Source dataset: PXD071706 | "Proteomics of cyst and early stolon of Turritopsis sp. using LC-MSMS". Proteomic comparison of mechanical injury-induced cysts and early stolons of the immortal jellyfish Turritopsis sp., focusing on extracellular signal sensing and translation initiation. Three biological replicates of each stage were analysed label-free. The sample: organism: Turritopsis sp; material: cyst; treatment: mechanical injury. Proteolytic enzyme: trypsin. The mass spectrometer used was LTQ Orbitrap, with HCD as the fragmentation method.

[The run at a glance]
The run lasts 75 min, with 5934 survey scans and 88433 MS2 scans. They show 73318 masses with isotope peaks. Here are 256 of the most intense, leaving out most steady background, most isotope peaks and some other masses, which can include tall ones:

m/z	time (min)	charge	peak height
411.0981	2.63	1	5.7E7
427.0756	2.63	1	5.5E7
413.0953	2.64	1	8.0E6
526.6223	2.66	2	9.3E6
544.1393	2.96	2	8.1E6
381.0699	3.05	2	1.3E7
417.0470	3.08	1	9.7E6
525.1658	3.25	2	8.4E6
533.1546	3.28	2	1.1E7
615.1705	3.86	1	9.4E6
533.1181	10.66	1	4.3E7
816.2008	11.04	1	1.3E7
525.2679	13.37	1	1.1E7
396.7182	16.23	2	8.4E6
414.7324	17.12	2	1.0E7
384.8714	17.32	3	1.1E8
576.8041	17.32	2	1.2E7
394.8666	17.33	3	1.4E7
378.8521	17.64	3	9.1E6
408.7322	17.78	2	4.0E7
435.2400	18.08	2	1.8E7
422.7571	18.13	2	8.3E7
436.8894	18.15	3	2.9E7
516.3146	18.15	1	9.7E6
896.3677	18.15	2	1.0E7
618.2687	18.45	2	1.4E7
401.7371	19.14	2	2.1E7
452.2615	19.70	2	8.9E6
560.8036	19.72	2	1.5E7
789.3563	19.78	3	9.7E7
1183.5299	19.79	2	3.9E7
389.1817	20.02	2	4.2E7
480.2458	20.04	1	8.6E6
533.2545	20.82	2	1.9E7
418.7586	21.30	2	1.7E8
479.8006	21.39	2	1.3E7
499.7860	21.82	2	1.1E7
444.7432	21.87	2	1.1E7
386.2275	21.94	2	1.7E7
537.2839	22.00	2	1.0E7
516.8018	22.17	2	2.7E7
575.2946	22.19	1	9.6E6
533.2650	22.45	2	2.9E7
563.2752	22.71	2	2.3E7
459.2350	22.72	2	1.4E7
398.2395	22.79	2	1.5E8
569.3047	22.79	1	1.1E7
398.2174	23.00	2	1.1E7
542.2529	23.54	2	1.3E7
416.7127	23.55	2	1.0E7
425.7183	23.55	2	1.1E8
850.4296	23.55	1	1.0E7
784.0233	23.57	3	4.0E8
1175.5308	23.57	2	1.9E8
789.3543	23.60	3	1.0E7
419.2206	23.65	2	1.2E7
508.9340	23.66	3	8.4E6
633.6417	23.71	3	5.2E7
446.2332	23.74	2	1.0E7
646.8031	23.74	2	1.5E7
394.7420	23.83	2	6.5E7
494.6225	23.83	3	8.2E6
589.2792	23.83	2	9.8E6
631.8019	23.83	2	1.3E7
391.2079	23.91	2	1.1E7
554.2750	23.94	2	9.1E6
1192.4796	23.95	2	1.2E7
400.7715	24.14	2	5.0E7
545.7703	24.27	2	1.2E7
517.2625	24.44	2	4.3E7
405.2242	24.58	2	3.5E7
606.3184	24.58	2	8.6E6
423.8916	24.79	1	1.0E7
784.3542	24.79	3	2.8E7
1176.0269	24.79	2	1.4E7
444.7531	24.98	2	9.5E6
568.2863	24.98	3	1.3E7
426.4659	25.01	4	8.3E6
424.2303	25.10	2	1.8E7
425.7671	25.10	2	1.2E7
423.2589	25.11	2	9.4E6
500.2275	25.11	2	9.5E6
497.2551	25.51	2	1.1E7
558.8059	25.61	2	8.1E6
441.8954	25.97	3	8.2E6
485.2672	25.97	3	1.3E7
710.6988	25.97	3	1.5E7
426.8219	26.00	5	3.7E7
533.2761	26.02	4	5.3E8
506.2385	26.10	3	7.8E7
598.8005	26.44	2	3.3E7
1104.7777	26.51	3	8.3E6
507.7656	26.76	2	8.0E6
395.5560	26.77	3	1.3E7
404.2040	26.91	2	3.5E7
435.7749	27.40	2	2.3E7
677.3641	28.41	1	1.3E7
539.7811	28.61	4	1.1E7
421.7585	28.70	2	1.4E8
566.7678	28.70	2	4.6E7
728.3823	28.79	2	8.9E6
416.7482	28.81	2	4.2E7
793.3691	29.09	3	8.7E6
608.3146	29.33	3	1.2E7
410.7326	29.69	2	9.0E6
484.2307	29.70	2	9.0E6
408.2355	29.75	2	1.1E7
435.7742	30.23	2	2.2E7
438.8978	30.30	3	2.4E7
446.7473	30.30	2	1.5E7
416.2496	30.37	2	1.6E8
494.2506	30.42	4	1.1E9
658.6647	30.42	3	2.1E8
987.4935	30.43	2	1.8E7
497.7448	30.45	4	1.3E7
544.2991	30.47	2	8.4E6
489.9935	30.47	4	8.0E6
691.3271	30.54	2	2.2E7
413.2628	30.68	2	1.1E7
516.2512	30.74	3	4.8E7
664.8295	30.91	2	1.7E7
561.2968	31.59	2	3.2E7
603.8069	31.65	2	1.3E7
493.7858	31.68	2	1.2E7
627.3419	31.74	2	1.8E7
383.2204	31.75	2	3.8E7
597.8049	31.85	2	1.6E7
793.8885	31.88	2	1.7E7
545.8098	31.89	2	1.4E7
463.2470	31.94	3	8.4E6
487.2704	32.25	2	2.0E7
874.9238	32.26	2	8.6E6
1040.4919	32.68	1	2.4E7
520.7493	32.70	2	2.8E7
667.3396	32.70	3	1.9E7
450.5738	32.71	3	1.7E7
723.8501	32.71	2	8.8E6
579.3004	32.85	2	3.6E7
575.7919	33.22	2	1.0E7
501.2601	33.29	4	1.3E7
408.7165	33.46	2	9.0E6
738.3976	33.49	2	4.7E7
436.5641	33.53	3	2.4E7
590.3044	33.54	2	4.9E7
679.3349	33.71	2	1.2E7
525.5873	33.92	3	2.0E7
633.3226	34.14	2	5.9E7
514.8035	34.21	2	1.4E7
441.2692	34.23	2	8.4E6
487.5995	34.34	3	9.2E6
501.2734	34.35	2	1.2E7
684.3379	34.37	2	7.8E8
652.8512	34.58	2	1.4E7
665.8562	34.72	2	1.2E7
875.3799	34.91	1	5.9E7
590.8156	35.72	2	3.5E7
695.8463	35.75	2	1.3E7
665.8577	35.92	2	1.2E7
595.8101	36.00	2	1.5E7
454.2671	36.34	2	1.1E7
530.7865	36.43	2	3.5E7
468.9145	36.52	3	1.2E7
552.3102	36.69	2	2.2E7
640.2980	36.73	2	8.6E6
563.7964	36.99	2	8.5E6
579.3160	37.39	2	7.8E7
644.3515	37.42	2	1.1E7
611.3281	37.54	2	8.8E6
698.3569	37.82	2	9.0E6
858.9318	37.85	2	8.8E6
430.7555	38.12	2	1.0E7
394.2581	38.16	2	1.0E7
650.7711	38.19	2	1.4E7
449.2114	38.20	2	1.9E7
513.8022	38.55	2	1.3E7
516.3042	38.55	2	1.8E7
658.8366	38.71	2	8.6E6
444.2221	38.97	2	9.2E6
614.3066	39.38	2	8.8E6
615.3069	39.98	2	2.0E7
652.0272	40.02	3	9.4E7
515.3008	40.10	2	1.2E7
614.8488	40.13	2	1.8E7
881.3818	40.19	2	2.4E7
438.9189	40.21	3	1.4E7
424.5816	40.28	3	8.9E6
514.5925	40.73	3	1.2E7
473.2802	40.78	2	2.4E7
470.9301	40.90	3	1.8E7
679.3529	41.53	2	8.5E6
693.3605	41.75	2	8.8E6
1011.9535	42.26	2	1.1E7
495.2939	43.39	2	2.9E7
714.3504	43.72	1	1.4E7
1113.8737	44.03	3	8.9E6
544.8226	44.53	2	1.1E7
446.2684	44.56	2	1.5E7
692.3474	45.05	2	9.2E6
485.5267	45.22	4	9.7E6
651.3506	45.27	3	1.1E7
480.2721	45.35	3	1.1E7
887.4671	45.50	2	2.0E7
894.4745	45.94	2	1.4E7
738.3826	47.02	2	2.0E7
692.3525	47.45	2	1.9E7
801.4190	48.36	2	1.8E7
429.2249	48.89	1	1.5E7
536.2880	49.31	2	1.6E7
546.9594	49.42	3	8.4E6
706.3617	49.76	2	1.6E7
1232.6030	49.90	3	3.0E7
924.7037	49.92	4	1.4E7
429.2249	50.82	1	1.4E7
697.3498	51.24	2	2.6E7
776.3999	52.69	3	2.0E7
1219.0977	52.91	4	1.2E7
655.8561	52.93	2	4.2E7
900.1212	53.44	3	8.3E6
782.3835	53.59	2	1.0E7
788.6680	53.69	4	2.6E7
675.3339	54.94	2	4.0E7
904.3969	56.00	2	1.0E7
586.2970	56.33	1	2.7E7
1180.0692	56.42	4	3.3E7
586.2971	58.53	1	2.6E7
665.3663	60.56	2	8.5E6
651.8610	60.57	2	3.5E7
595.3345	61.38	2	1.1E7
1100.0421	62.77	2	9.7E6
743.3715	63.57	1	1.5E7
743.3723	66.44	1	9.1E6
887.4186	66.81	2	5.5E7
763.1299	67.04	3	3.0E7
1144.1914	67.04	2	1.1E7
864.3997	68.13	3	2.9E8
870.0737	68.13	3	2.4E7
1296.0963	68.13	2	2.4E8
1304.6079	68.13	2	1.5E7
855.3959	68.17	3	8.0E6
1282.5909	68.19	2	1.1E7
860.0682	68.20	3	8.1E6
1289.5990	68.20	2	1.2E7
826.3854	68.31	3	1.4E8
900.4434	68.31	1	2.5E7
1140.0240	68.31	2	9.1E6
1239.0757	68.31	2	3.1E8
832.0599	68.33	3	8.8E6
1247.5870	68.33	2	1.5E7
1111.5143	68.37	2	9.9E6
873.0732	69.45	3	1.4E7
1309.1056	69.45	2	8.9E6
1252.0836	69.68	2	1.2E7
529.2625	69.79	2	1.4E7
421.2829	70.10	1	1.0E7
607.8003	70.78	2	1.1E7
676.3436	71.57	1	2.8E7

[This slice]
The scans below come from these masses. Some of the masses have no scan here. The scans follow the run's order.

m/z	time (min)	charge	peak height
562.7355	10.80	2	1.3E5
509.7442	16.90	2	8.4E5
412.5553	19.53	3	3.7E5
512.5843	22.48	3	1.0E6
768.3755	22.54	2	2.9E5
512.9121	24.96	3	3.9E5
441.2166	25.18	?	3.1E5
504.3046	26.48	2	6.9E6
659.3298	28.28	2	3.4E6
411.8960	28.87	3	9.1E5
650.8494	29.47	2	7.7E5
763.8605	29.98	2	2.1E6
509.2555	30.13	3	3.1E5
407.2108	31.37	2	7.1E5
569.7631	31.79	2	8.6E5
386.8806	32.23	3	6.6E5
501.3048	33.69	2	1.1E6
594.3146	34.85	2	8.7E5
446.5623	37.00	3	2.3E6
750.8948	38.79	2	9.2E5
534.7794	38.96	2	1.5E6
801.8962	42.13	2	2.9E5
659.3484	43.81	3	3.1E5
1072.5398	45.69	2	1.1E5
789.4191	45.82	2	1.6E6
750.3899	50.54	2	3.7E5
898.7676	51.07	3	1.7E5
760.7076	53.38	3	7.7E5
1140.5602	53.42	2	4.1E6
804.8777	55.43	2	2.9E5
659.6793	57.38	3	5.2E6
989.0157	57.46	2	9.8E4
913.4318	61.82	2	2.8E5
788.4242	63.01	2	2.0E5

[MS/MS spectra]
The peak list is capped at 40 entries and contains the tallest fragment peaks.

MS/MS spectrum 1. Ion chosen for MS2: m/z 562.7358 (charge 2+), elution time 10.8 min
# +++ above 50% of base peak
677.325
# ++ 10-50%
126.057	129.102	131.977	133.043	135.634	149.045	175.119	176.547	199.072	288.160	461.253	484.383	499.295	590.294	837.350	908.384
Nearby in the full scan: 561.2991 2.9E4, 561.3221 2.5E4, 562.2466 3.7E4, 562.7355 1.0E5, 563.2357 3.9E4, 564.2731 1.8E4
Peaks accounted for:
y6	677.325
immonium C(cam)	133.043
b2-H2O	199.072
y7	837.350
y4	461.253
y1	175.119
y8	908.384
y5	590.294
Peptide: ESAC[Carbamidomethyl]SEQSAR
Confidence: 0.99
Alternative assignments: n/a

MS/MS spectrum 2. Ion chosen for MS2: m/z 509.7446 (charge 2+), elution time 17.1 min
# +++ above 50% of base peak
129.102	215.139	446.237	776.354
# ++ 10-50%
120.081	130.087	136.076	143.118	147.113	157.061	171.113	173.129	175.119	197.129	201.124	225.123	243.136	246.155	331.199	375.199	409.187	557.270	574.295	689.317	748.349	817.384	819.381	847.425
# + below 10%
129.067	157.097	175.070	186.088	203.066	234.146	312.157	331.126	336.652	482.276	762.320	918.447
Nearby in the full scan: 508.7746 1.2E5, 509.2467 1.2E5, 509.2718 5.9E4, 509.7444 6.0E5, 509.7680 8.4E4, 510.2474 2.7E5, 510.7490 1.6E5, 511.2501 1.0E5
Peaks accounted for:
y7	776.354
a2	215.139
y4	446.237
int. LS-CO	173.129
y5	574.295
y2	246.155
y6	689.317
y1	175.119
y5-NH3	557.270
b2	243.136
b2-H2O	225.123
y3	375.199
int. LS	201.124
int. SDQ	331.126
b3-H2O	312.157
int. SD	203.066
int. SD-CO	175.070
y6-NH3(2+)	336.652
Peptide: ELSDQAEAR
Confidence: 0.99
Alternative assignments: n/a

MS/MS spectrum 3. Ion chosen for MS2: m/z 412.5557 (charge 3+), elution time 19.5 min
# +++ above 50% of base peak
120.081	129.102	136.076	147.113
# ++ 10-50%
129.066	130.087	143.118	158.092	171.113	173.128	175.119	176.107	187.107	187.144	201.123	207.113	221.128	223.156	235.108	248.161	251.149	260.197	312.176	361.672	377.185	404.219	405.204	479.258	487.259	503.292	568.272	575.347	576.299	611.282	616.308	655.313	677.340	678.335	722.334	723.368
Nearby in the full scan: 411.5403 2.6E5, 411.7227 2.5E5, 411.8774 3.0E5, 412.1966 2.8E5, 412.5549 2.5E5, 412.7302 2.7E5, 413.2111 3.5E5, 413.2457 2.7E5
Peaks accounted for:
y1	175.119
y7(2+)	377.185
y6	616.308
y5	487.259
y4-NH3(2+)	207.113
y1-NH3	158.092
Peptide: QQLLHEGTGPR
Confidence: 0.90
Alternative assignments: n/a

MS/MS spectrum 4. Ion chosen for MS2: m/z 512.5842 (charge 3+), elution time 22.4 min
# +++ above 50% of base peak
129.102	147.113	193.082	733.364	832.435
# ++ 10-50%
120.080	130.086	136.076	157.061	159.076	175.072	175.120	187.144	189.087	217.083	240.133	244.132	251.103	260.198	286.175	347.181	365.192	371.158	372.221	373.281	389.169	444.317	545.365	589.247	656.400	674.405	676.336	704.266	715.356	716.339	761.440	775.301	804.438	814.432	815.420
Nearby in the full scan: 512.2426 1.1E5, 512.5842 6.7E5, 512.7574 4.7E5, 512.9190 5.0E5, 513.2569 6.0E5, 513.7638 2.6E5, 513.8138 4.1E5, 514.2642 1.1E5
Peaks accounted for:
y1-H2O	129.102
y1	147.113
b6	704.266
y2	260.198
y5	545.365
y7	761.440
y6	674.405
y1-NH3	130.086
b7	775.301
y3	373.281
y4	444.317
int. ASET	389.169
y3(2+)	187.144
int. TAI	286.175
y7-H2O(2+)	372.221
y6-H2O	656.400
b2-H2O	240.133
Peptide: KEC[Carbamidomethyl]NGDASETAILK
Confidence: 0.99
Alternative assignments: n/a

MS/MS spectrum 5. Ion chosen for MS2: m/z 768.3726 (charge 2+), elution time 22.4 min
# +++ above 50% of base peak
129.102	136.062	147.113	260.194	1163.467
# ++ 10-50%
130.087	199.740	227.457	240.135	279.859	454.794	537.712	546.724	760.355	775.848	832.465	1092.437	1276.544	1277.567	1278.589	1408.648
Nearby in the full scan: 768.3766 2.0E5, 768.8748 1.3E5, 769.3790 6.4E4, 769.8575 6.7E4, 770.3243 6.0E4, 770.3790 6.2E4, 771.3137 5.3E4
Peaks accounted for:
y1-H2O	129.102
y2	260.194
y1	147.113
b11	1163.467
b10-H2O(2+)	537.712
y8	832.465
y1-NH3	130.087
b2-H2O	240.135
b12	1276.544
b10(2+)	546.724
b10	1092.437
y12	1278.589
Peptide: KEC[Carbamidomethyl]NGDASETAILK
Confidence: 0.90
Alternative assignments: n/a

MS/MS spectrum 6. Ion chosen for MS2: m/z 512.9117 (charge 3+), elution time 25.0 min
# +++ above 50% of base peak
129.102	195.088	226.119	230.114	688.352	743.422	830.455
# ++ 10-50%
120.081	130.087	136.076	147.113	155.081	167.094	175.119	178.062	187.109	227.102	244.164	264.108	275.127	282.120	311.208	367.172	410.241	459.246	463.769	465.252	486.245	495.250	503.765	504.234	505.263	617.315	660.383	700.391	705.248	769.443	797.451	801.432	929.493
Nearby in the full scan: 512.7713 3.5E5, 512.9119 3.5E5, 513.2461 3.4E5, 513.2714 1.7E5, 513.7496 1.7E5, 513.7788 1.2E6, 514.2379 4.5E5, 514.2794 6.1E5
Peaks accounted for:
y7-H2O	743.422
y1-H2O	129.102
y9-H2O	929.493
y1	147.113
b6	705.248
y1-NH3	130.087
y9-H2O(2+)	465.252
Peptide: KEC[Carbamidomethyl]N[Deamidated]GDASETAILK
Confidence: 0.55
Alternative assignments: n/a

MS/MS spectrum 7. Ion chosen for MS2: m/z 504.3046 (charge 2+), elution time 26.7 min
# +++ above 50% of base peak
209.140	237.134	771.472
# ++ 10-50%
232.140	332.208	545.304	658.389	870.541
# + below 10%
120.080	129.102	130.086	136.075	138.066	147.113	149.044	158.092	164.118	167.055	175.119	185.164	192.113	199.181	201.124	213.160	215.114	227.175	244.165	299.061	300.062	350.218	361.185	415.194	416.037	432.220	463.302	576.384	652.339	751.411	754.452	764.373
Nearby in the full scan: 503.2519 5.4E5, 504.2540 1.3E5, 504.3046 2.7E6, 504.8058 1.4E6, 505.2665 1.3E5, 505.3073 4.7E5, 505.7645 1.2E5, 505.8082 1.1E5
Peaks accounted for: none made
Peptide: unassigned

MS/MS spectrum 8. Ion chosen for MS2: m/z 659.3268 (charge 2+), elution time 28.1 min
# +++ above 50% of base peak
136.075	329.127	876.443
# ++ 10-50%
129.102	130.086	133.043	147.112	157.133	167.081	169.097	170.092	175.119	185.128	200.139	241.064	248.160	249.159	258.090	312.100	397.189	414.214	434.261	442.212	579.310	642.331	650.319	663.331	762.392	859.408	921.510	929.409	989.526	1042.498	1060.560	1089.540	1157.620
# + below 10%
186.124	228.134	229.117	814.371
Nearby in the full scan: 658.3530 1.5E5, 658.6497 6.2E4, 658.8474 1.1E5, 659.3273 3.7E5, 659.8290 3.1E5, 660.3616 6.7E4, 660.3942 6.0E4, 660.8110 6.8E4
Peaks accounted for:
b3	329.127
y8	876.443
y9	989.526
y10	1060.560
y1-H2O	129.102
y11(2+)	579.310
y2	248.160
a1	133.043
y6	663.331
y1	147.112
precursor-H2O(2+)	650.319
y4	434.261
int. IN-CO	200.139
b2	258.090
y7	762.392
y1-NH3	130.086
a4	414.214
int. PA	169.097
y8-NH3	859.408
int. AI-CO	157.133
b4	442.212
int. AI	185.128
y11	1157.620
int. IN	228.134
Peptide: C[Carbamidomethyl]PAINVNDSVTK
Confidence: 0.99
Alternative assignments: n/a

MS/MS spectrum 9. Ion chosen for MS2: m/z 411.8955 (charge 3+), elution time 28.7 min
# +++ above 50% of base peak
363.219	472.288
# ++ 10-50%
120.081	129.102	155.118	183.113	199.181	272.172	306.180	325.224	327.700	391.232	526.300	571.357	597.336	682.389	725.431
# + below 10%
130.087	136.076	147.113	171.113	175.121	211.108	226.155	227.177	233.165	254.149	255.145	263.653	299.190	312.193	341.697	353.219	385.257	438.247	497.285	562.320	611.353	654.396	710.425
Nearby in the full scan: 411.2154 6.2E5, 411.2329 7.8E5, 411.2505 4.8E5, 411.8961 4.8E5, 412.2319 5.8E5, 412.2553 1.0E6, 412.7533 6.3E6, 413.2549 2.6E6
Peaks accounted for:
y4	472.288
immonium F	120.081
y2	272.172
y6-NH3(2+)	306.180
y5	571.357
y3	385.257
y2-NH3	255.145
y1	175.121
y6-NH3	611.353
Peptide: DFVSVGGVSIPR picked at isotope +1
Confidence: 0.90
Alternative assignments: n/a

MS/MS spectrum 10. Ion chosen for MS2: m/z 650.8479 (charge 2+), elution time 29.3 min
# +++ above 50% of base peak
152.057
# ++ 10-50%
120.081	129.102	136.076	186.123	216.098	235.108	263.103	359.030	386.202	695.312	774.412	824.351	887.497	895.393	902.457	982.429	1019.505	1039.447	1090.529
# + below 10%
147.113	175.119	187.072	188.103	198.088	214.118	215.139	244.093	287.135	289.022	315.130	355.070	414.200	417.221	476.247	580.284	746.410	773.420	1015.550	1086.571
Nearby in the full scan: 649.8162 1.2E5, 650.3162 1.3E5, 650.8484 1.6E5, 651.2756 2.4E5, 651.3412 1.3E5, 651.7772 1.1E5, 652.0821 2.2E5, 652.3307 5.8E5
Peaks accounted for:
y8	774.412
y9	887.497
a5	386.202
y1-H2O	129.102
b4	315.130
y1	147.113
a4	287.135
b5	414.200
y5	476.247
Peptide: AGEGVIGLQAGSNK
Confidence: 0.90
Alternative assignments: n/a

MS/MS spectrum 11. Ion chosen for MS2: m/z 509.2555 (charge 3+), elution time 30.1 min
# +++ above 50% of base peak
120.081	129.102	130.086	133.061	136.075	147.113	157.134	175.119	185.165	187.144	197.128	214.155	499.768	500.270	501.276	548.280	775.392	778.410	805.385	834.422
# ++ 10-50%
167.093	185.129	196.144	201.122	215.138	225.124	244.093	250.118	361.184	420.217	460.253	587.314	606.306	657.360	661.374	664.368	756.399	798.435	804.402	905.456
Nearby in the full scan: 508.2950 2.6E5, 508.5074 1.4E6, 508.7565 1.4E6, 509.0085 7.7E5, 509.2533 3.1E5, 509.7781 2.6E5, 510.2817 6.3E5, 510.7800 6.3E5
Peaks accounted for:
y5	548.280
y9-H2O(2+)	500.270
y1	175.119
y4	420.217
y6	661.374
Peptide: DAHNALQDIQSTGR
Confidence: 0.75
Alternative assignments: n/a

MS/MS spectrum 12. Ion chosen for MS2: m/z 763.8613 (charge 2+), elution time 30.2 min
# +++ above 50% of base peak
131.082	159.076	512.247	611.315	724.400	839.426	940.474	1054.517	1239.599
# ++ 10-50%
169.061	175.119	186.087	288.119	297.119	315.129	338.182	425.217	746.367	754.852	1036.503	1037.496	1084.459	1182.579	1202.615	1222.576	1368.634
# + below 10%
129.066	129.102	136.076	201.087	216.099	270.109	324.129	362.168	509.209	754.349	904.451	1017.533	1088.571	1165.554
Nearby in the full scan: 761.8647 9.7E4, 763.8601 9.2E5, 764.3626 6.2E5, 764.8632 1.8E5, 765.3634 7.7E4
Peaks accounted for: none made
Peptide: none found

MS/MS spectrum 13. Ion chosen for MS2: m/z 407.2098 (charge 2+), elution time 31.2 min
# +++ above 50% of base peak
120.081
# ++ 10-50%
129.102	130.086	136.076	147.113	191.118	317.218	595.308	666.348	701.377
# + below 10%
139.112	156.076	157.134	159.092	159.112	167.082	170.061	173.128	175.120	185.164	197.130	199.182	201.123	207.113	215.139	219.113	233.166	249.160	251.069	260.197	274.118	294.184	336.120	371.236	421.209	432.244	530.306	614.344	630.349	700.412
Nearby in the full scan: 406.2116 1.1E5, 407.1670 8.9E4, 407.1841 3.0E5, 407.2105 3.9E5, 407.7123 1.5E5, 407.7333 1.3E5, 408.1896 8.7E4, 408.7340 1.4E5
Peaks accounted for:
immonium F	120.081
immonium Y	136.076
y1-H2O	129.102
y1	147.113
a2	191.118
y6	666.348
y5	595.308
y1-NH3	130.086
y3	317.218
y4	432.244
b2	219.113
int. YDG	336.120
y2	260.197
Peptide: FAYDGLK
Confidence: 0.98
Alternative assignments: n/a

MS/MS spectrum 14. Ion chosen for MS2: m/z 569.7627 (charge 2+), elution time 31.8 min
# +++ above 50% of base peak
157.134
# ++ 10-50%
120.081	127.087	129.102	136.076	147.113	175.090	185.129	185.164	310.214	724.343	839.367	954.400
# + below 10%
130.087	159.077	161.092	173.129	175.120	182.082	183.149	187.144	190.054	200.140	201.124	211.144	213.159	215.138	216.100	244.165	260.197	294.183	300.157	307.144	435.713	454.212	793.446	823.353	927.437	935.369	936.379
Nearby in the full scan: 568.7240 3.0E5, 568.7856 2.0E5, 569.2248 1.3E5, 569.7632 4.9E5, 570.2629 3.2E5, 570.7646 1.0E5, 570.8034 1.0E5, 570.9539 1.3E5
Peaks accounted for:
a2	157.134
y8	954.400
immonium F	120.081
y1-H2O	129.102
b2	185.129
y1	147.113
y7	839.367
y6	724.343
y8-H2O	936.379
y3	454.212
y1-NH3	130.087
b3	300.157
y2	294.183
Peptide: AIDDGVNC[Carbamidomethyl]FK
Confidence: 0.99
Alternative assignments: n/a

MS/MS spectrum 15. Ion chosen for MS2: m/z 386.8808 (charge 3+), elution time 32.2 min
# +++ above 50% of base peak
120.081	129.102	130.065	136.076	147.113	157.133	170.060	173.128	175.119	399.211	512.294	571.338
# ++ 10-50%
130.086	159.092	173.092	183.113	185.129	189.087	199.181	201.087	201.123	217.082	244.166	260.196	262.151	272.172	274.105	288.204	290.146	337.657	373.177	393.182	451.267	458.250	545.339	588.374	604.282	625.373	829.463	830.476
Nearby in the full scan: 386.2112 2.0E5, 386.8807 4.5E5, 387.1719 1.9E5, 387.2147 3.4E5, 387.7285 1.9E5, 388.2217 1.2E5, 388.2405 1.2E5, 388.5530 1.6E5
Peaks accounted for:
y1	175.119
immonium F	120.081
y3	399.211
a2	173.128
y4	512.294
y5	625.373
y7	829.463
int. LIHS	451.267
b2	201.123
int. SEG	274.105
b2-H2O	183.113
y2	262.151
Peptide: LSEGFLIHSR
Confidence: 0.99
Alternative assignments: n/a

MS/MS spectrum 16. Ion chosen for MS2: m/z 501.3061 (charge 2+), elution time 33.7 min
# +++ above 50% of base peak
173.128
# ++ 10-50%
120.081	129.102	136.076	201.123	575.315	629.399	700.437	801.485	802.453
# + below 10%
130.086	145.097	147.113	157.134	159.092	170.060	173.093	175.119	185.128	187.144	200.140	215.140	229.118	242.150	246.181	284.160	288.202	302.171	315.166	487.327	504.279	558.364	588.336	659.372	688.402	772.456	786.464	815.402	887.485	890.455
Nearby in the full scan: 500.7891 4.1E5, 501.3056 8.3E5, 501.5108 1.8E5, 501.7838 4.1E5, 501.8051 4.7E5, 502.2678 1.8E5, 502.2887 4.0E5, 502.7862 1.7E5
Peaks accounted for:
a2	173.128
y9	801.485
b2	201.123
y7	629.399
y1-H2O	129.102
y8	700.437
y1	147.113
int. TA-CO	145.097
int. TA	173.093
int. IT-CO	187.144
y6	558.364
int. TAAA	315.166
y5	487.327
int. GAL	242.150
y1-NH3	130.086
int. IT	215.140
int. AL	185.128
b3-H2O	284.160
int. AL-CO	157.134
b3	302.171
y2	246.181
Peptide: SITAAAGALVK
Confidence: 0.99
Alternative assignments: n/a

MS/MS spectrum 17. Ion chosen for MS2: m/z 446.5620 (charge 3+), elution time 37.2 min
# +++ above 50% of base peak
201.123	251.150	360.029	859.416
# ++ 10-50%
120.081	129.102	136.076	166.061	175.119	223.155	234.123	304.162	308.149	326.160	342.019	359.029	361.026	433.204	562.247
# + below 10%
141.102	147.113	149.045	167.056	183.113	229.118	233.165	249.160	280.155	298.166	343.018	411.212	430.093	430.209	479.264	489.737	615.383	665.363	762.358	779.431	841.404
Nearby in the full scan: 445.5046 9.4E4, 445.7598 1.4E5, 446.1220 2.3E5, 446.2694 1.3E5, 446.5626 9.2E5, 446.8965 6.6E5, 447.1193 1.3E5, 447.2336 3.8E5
Peaks accounted for:
a2	201.123
y7	859.416
int. LH	251.150
y1	175.119
y3	433.204
y4	562.247
int. LH-CO	223.155
y2	304.162
b2	229.118
y6	762.358
y7(2+)	430.209
y8-H2O(2+)	489.737
y7-H2O	841.404
b4	479.264
Peptide: DLLHPSLEEER
Confidence: 0.99
Alternative assignments: n/a

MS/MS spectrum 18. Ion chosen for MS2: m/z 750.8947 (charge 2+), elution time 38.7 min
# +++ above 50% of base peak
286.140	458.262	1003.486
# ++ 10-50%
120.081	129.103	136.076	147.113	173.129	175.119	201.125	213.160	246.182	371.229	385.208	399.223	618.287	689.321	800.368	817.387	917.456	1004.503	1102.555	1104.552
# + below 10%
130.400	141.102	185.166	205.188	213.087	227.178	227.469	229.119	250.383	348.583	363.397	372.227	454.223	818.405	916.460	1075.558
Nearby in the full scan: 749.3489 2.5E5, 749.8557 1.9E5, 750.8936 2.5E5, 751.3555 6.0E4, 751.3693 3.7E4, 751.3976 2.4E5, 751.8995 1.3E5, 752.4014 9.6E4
Peaks accounted for:
b3	286.140
y9	1003.486
y4	458.262
a4	371.229
y10	1102.555
y7	817.387
b4	399.223
y1-H2O	129.103
y1	147.113
y6	689.321
int. DI-CO	201.125
int. GDIV	385.208
y5	618.287
y2	246.182
int. IV	213.160
y7-NH3	800.368
y8 isotope	917.456
y8	916.460
int. PD	213.087
int. DI	229.119
int. IV-CO	185.166
Peptide: LGDIVSVQAC[Carbamidomethyl]PDVK
Confidence: 0.99
Alternative assignments: n/a

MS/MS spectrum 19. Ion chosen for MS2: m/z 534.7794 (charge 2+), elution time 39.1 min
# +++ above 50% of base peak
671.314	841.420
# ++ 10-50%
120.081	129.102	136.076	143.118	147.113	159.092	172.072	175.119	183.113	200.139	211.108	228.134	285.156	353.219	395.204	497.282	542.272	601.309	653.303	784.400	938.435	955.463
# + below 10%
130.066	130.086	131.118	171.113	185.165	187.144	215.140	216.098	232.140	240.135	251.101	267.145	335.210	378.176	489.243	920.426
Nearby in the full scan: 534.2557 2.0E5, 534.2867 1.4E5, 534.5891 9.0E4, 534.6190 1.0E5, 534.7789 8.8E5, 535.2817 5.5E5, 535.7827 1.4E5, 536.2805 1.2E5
Peaks accounted for:
y5	671.314
y7	841.420
immonium Y	136.076
y4	542.272
b3	285.156
y8	955.463
immonium F	120.081
b2	228.134
y1	175.119
y3	395.204
b2-NH3	211.108
y6	784.400
y5-H2O	653.303
int. GI-CO	143.118
a2	200.139
y8-NH3	938.435
int. NG	172.072
y2	232.140
b3-H2O	267.145
int. GI	171.113
y3-NH3	378.176
Peptide: LNGIEFYGR
Confidence: 0.99
Alternative assignments: n/a

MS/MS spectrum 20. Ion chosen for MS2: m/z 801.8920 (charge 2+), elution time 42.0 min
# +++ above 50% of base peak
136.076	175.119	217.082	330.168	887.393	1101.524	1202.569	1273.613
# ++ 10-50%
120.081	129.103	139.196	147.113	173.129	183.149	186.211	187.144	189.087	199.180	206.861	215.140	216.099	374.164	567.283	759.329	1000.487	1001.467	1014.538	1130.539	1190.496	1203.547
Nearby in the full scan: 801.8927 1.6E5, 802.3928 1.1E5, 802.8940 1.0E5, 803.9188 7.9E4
Peaks accounted for:
y9	1202.569
b2	217.082
y10	1273.613
immonium Y	136.076
b3	330.168
y6	887.393
y8	1101.524
y1	175.119
y7	1000.487
int. TI-CO	187.144
a2	189.087
y5	759.329
int. TI	215.140
Peptide: SELATTIQEEYYR
Confidence: 0.99
Alternative assignments: n/a

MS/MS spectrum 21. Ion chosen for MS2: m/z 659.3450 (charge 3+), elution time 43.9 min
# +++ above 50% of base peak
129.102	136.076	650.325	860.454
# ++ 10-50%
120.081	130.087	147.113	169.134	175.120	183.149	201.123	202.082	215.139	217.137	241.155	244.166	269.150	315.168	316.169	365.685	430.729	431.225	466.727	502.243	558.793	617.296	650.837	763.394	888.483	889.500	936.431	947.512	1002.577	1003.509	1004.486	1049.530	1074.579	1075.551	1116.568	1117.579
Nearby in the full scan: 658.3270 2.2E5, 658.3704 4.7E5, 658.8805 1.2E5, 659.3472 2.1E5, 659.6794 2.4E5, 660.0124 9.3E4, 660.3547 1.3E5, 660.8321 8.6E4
Peaks accounted for: none made
Peptide: unassigned

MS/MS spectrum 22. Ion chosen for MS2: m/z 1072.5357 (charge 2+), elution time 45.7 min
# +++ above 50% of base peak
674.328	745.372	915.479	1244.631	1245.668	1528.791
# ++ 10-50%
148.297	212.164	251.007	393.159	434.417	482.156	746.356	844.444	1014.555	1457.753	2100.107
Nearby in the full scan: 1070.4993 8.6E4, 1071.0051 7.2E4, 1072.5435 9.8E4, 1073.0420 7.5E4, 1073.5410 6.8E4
Peaks accounted for:
y14	1528.791
y11	1244.631
y6	745.372
y5	674.328
y8	915.479
y13	1457.753
y9	1014.555
y7	844.444
Peptide: GC[Carbamidomethyl]PTTVANVETVAVAPEIC[Carbamidomethyl]R
Confidence: 0.90
Alternative assignments: n/a

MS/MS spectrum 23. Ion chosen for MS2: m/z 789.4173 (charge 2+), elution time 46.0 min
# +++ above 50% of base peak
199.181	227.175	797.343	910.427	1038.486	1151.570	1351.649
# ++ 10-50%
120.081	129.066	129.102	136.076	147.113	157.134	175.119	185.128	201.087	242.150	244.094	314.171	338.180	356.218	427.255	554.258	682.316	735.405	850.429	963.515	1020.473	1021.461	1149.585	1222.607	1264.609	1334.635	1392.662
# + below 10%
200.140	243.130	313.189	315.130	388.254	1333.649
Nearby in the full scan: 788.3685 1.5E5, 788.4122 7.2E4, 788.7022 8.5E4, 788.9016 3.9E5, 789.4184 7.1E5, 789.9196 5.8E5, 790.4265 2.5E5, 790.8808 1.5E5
Peaks accounted for:
a2	199.181
y8	1038.486
y7	910.427
y11	1351.649
b2	227.175
y6	797.343
y9	1151.570
y10	1222.607
b4	427.255
int. LQ	242.150
y5	682.316
int. AL-CO	157.134
int. AL	185.128
b3	356.218
int. IEA	314.171
y8-NH3	1021.461
y1	175.119
int. EA	201.087
y2	338.180
y4	554.258
int. DQ	244.094
y8-H2O	1020.473
immonium Y	136.076
y11-NH3	1334.635
int. ALQ	313.189
y11-H2O	1333.649
Peptide: LIEALQLDQSEYR
Confidence: 0.99
Alternative assignments: n/a

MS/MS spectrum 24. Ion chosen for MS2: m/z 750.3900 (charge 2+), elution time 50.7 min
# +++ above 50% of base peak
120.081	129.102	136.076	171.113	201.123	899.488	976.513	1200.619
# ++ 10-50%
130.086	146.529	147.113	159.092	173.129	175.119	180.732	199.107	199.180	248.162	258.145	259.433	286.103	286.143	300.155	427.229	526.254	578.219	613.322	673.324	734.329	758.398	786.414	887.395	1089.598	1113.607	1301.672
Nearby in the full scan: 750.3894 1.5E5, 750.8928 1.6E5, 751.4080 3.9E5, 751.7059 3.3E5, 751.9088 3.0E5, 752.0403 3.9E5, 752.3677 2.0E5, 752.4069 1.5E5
Peaks accounted for:
a2	171.113
y1-H2O	129.102
immonium Y	136.076
immonium F	120.081
y10	1200.619
y7	899.488
y11	1301.672
y6	786.414
b2	199.107
y2	248.162
b3	300.155
y5	673.324
y1	147.113
y1-NH3	130.086
y4	526.254
int. PTSDVL	613.322
int. PTS	286.143
Peptide: TPTSDVLIFDYTK
Confidence: 0.99
Alternative assignments: n/a

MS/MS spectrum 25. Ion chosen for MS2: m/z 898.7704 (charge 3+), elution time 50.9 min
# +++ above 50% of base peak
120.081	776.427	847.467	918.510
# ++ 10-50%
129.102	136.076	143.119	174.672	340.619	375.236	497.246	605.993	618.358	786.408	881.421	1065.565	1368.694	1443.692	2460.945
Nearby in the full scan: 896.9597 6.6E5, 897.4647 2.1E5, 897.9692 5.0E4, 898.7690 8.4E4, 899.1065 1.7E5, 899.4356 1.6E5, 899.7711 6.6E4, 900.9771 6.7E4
Peaks accounted for:
y10	918.510
y8	776.427
y9	847.467
immonium F	120.081
y3	375.236
y11	1065.565
immonium Y	136.076
y6	618.358
a2	143.119
Peptide: GLTQNGAGSYGSSFTNSFAAGTSGVSLR
Confidence: 0.60
Alternative assignments: n/a

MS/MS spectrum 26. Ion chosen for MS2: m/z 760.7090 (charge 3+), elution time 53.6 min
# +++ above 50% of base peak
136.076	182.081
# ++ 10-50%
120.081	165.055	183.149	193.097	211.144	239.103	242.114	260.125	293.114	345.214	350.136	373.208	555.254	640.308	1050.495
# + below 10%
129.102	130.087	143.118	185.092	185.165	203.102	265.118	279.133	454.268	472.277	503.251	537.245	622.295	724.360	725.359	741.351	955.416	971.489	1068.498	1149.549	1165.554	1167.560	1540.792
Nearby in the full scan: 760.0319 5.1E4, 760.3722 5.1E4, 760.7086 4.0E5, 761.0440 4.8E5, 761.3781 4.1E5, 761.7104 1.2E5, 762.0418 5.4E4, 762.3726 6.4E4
Peaks accounted for:
immonium Y	136.076
y1	182.081
y2	239.103
b3	260.125
a4	345.214
b3-H2O	242.114
int. YE	293.114
y3-H2O	350.136
int. PI-CO	183.149
b4	373.208
int. PI	211.144
b5	472.277
int. YE-CO	265.118
b2	203.102
b5-H2O	454.268
y6	741.351
b2-H2O	185.092
y10	1165.554
int. PIYE	503.251
Peptide: TTGIVLDSGDGVSHTVPIYEGY
Confidence: 0.90
Alternative assignments: n/a

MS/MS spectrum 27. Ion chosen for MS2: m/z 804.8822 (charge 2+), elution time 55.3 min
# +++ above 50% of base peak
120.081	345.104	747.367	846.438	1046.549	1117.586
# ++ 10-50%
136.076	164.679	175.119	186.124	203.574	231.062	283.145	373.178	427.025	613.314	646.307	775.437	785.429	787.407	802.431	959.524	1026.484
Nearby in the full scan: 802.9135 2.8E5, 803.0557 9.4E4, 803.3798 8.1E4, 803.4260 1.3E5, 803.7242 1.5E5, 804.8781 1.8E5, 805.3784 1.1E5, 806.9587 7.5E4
Peaks accounted for:
y10	1046.549
immonium F	120.081
y8	846.438
y7	747.367
y11	1117.586
b3	345.104
y9	959.524
y1	175.119
b2	231.062
Peptide: DDNFASIVTGVEEGR
Confidence: 0.99
Alternative assignments: n/a

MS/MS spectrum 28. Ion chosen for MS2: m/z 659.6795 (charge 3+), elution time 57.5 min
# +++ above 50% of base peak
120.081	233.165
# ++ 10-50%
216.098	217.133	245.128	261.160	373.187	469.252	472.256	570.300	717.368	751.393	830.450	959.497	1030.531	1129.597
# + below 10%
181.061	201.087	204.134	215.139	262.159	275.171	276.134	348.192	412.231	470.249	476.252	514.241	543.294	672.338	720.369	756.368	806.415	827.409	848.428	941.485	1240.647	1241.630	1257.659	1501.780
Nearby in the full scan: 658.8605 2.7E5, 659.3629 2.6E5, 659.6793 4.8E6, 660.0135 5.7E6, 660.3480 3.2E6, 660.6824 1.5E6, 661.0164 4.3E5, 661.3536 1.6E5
Peaks accounted for:
immonium F	120.081
a2	233.165
y10	1030.531
int. QPF	373.187
y7	717.368
b2	261.160
y14(2+)	751.393
y9	959.497
y8	830.450
y11	1129.597
y6	570.300
int. SQ	216.098
int. PF-CO	217.133
y5	469.252
int. PF	245.128
int. PFQV	472.256
y12	1257.659
y14	1501.780
y3	275.171
int. PFQVAE	672.338
b7	848.428
y4	412.231
y2	204.134
int. FQ	276.134
int. AE	201.087
b4	476.252
int. PFQVA	543.294
b3	348.192
b6	720.369
y15-H2O(2+)	806.415
y9-H2O	941.485
Peptide: FLSQPFQVAEIFTGHAGK
Confidence: 0.99
Alternative assignments: n/a

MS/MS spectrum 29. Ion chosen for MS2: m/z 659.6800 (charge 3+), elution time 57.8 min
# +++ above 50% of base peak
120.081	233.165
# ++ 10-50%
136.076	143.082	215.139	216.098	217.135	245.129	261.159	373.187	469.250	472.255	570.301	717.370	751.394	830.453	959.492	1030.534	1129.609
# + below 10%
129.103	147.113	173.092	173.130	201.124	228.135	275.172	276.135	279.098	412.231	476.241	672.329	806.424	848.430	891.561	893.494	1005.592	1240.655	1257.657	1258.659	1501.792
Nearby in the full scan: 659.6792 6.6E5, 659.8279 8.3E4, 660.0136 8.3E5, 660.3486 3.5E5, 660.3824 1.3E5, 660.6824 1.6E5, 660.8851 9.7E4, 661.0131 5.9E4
Same precursor as scan 28 and at about the same time. Recurring here: that scan's y7, y8, y9, y10, y11, y12, y14 and y14(2+).
Peaks accounted for:
immonium F	120.081
a2	233.165
int. QPF	373.187
y7	717.370
y10	1030.534
b2	261.159
y9	959.492
y11	1129.609
y8	830.453
y6	570.301
y14(2+)	751.394
int. PF-CO	217.135
int. SQ	216.098
int. PF	245.129
int. PFQV	472.255
y5	469.250
y3	275.172
y12 isotope	1258.659
b7	848.430
y14	1501.792
y1	147.113
y12	1257.657
y15-H2O(2+)	806.424
int. LS	201.124
y1-H2O	129.103
int. FQ	276.135
y4	412.231
int. LS-CO	173.130
int. QV	228.135
Peptide: FLSQPFQVAEIFTGHAGK
Confidence: 0.99
Alternative assignments: n/a

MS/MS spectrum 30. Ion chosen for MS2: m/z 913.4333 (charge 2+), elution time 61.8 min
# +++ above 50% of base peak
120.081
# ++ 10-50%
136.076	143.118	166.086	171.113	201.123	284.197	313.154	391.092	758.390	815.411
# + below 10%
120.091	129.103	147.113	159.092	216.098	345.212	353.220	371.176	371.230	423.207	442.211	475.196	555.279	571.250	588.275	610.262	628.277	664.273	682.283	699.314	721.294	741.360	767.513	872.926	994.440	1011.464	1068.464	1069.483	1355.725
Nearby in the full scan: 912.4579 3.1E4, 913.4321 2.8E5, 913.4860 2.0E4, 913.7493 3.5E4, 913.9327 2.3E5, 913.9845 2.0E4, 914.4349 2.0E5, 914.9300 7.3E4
Peaks accounted for:
immonium F	120.081
y2	313.154
y1	166.086
b2	171.113
a2	143.118
b9	815.411
int. LS	201.123
b3	284.197
b8	758.390
b8-NH3	741.360
y3-H2O	423.207
y10	1068.464
b4	371.230
int. NT	216.098
y9	1011.464
b4-H2O	353.220
y6-NH3	682.283
y6	699.314
int. PNTNGS	571.250
y9-NH3	994.440
Peptide: GILSMANAGPNTNGSQFF
Confidence: 0.80
Alternative assignments: GLLSMANAGPNTNGSQFF [0.10]

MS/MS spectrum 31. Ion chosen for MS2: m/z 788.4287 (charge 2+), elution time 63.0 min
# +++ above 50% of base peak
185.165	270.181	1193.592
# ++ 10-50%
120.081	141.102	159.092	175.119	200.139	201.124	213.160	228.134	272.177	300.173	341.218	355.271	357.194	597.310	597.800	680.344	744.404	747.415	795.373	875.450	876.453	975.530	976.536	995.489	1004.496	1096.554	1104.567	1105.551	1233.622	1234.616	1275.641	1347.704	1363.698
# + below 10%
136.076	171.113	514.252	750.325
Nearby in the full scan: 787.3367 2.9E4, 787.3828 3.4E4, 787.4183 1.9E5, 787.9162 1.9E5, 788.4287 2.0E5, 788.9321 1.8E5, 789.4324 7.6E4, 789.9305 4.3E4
Peaks accounted for:
b3	270.181
y11	1193.592
a2	185.165
b2	213.160
y9	995.489
y13	1363.698
y7	795.373
y6	680.344
int. PTSLD	514.252
Peptide: LVGLPTSLDMMLTGK
Confidence: 0.99
Alternative assignments: n/a

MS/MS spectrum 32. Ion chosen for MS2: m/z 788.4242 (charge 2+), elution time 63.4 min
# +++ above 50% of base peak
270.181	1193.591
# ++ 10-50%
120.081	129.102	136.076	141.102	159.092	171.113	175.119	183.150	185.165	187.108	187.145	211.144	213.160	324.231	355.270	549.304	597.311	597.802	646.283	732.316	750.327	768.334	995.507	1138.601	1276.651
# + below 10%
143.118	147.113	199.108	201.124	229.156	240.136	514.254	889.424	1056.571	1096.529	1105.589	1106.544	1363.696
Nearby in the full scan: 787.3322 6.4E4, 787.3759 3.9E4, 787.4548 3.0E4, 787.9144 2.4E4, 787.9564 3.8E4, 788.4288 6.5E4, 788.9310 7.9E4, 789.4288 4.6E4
Same precursor as scan 31 and at about the same time. Shared peaks include scan 31's b2, b3, y11 and y13.
Peaks accounted for:
b3	270.181
y11	1193.591
b2	213.160
a2	185.165
int. LP	211.144
y1-H2O	129.102
y5	549.304
int. LP-CO	183.150
y2-NH3	187.108
int. GL	171.113
y13	1363.696
int. PT	199.108
int. PTSLD	514.254
y1	147.113
int. GL-CO	143.118
int. SL	201.124
y10	1096.529
Peptide: LVGLPTSLDMMLTGK
Confidence: 0.99
Alternative assignments: n/a

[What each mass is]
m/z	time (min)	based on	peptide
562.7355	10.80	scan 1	ESAC[Carbamidomethyl]SEQSAR
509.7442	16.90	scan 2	ELSDQAEAR
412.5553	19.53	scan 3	QQLLHEGTGPR
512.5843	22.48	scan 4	KEC[Carbamidomethyl]NGDASETAILK
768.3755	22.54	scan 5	KEC[Carbamidomethyl]NGDASETAILK
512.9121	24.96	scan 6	KEC[Carbamidomethyl]N[Deamidated]GDASETAILK (uncertain)
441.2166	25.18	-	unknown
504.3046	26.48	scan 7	unknown
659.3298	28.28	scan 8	C[Carbamidomethyl]PAINVNDSVTK
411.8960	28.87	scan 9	DFVSVGGVSIPR picked at isotope +1
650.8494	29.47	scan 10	AGEGVIGLQAGSNK
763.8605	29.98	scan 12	unknown
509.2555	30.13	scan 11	DAHNALQDIQSTGR (uncertain)
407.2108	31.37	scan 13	FAYDGLK
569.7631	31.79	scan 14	AIDDGVNC[Carbamidomethyl]FK
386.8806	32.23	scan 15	LSEGFLIHSR
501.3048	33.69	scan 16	SITAAAGALVK
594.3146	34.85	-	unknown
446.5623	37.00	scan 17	DLLHPSLEEER
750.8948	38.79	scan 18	LGDIVSVQAC[Carbamidomethyl]PDVK
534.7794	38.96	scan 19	LNGIEFYGR
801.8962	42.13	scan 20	SELATTIQEEYYR
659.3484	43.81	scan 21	unknown
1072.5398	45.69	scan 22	GC[Carbamidomethyl]PTTVANVETVAVAPEIC[Carbamidomethyl]R
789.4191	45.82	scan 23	LIEALQLDQSEYR
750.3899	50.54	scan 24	TPTSDVLIFDYTK
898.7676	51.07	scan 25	GLTQNGAGSYGSSFTNSFAAGTSGVSLR (uncertain)
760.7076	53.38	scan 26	TTGIVLDSGDGVSHTVPIYEGY
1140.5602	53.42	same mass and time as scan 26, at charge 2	TTGIVLDSGDGVSHTVPIYEGY
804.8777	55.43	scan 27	DDNFASIVTGVEEGR
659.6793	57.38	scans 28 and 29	FLSQPFQVAEIFTGHAGK
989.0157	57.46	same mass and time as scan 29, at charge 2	FLSQPFQVAEIFTGHAGK
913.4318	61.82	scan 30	GILSMANAGPNTNGSQFF (I or L uncertain)
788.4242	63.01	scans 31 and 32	LVGLPTSLDMMLTGK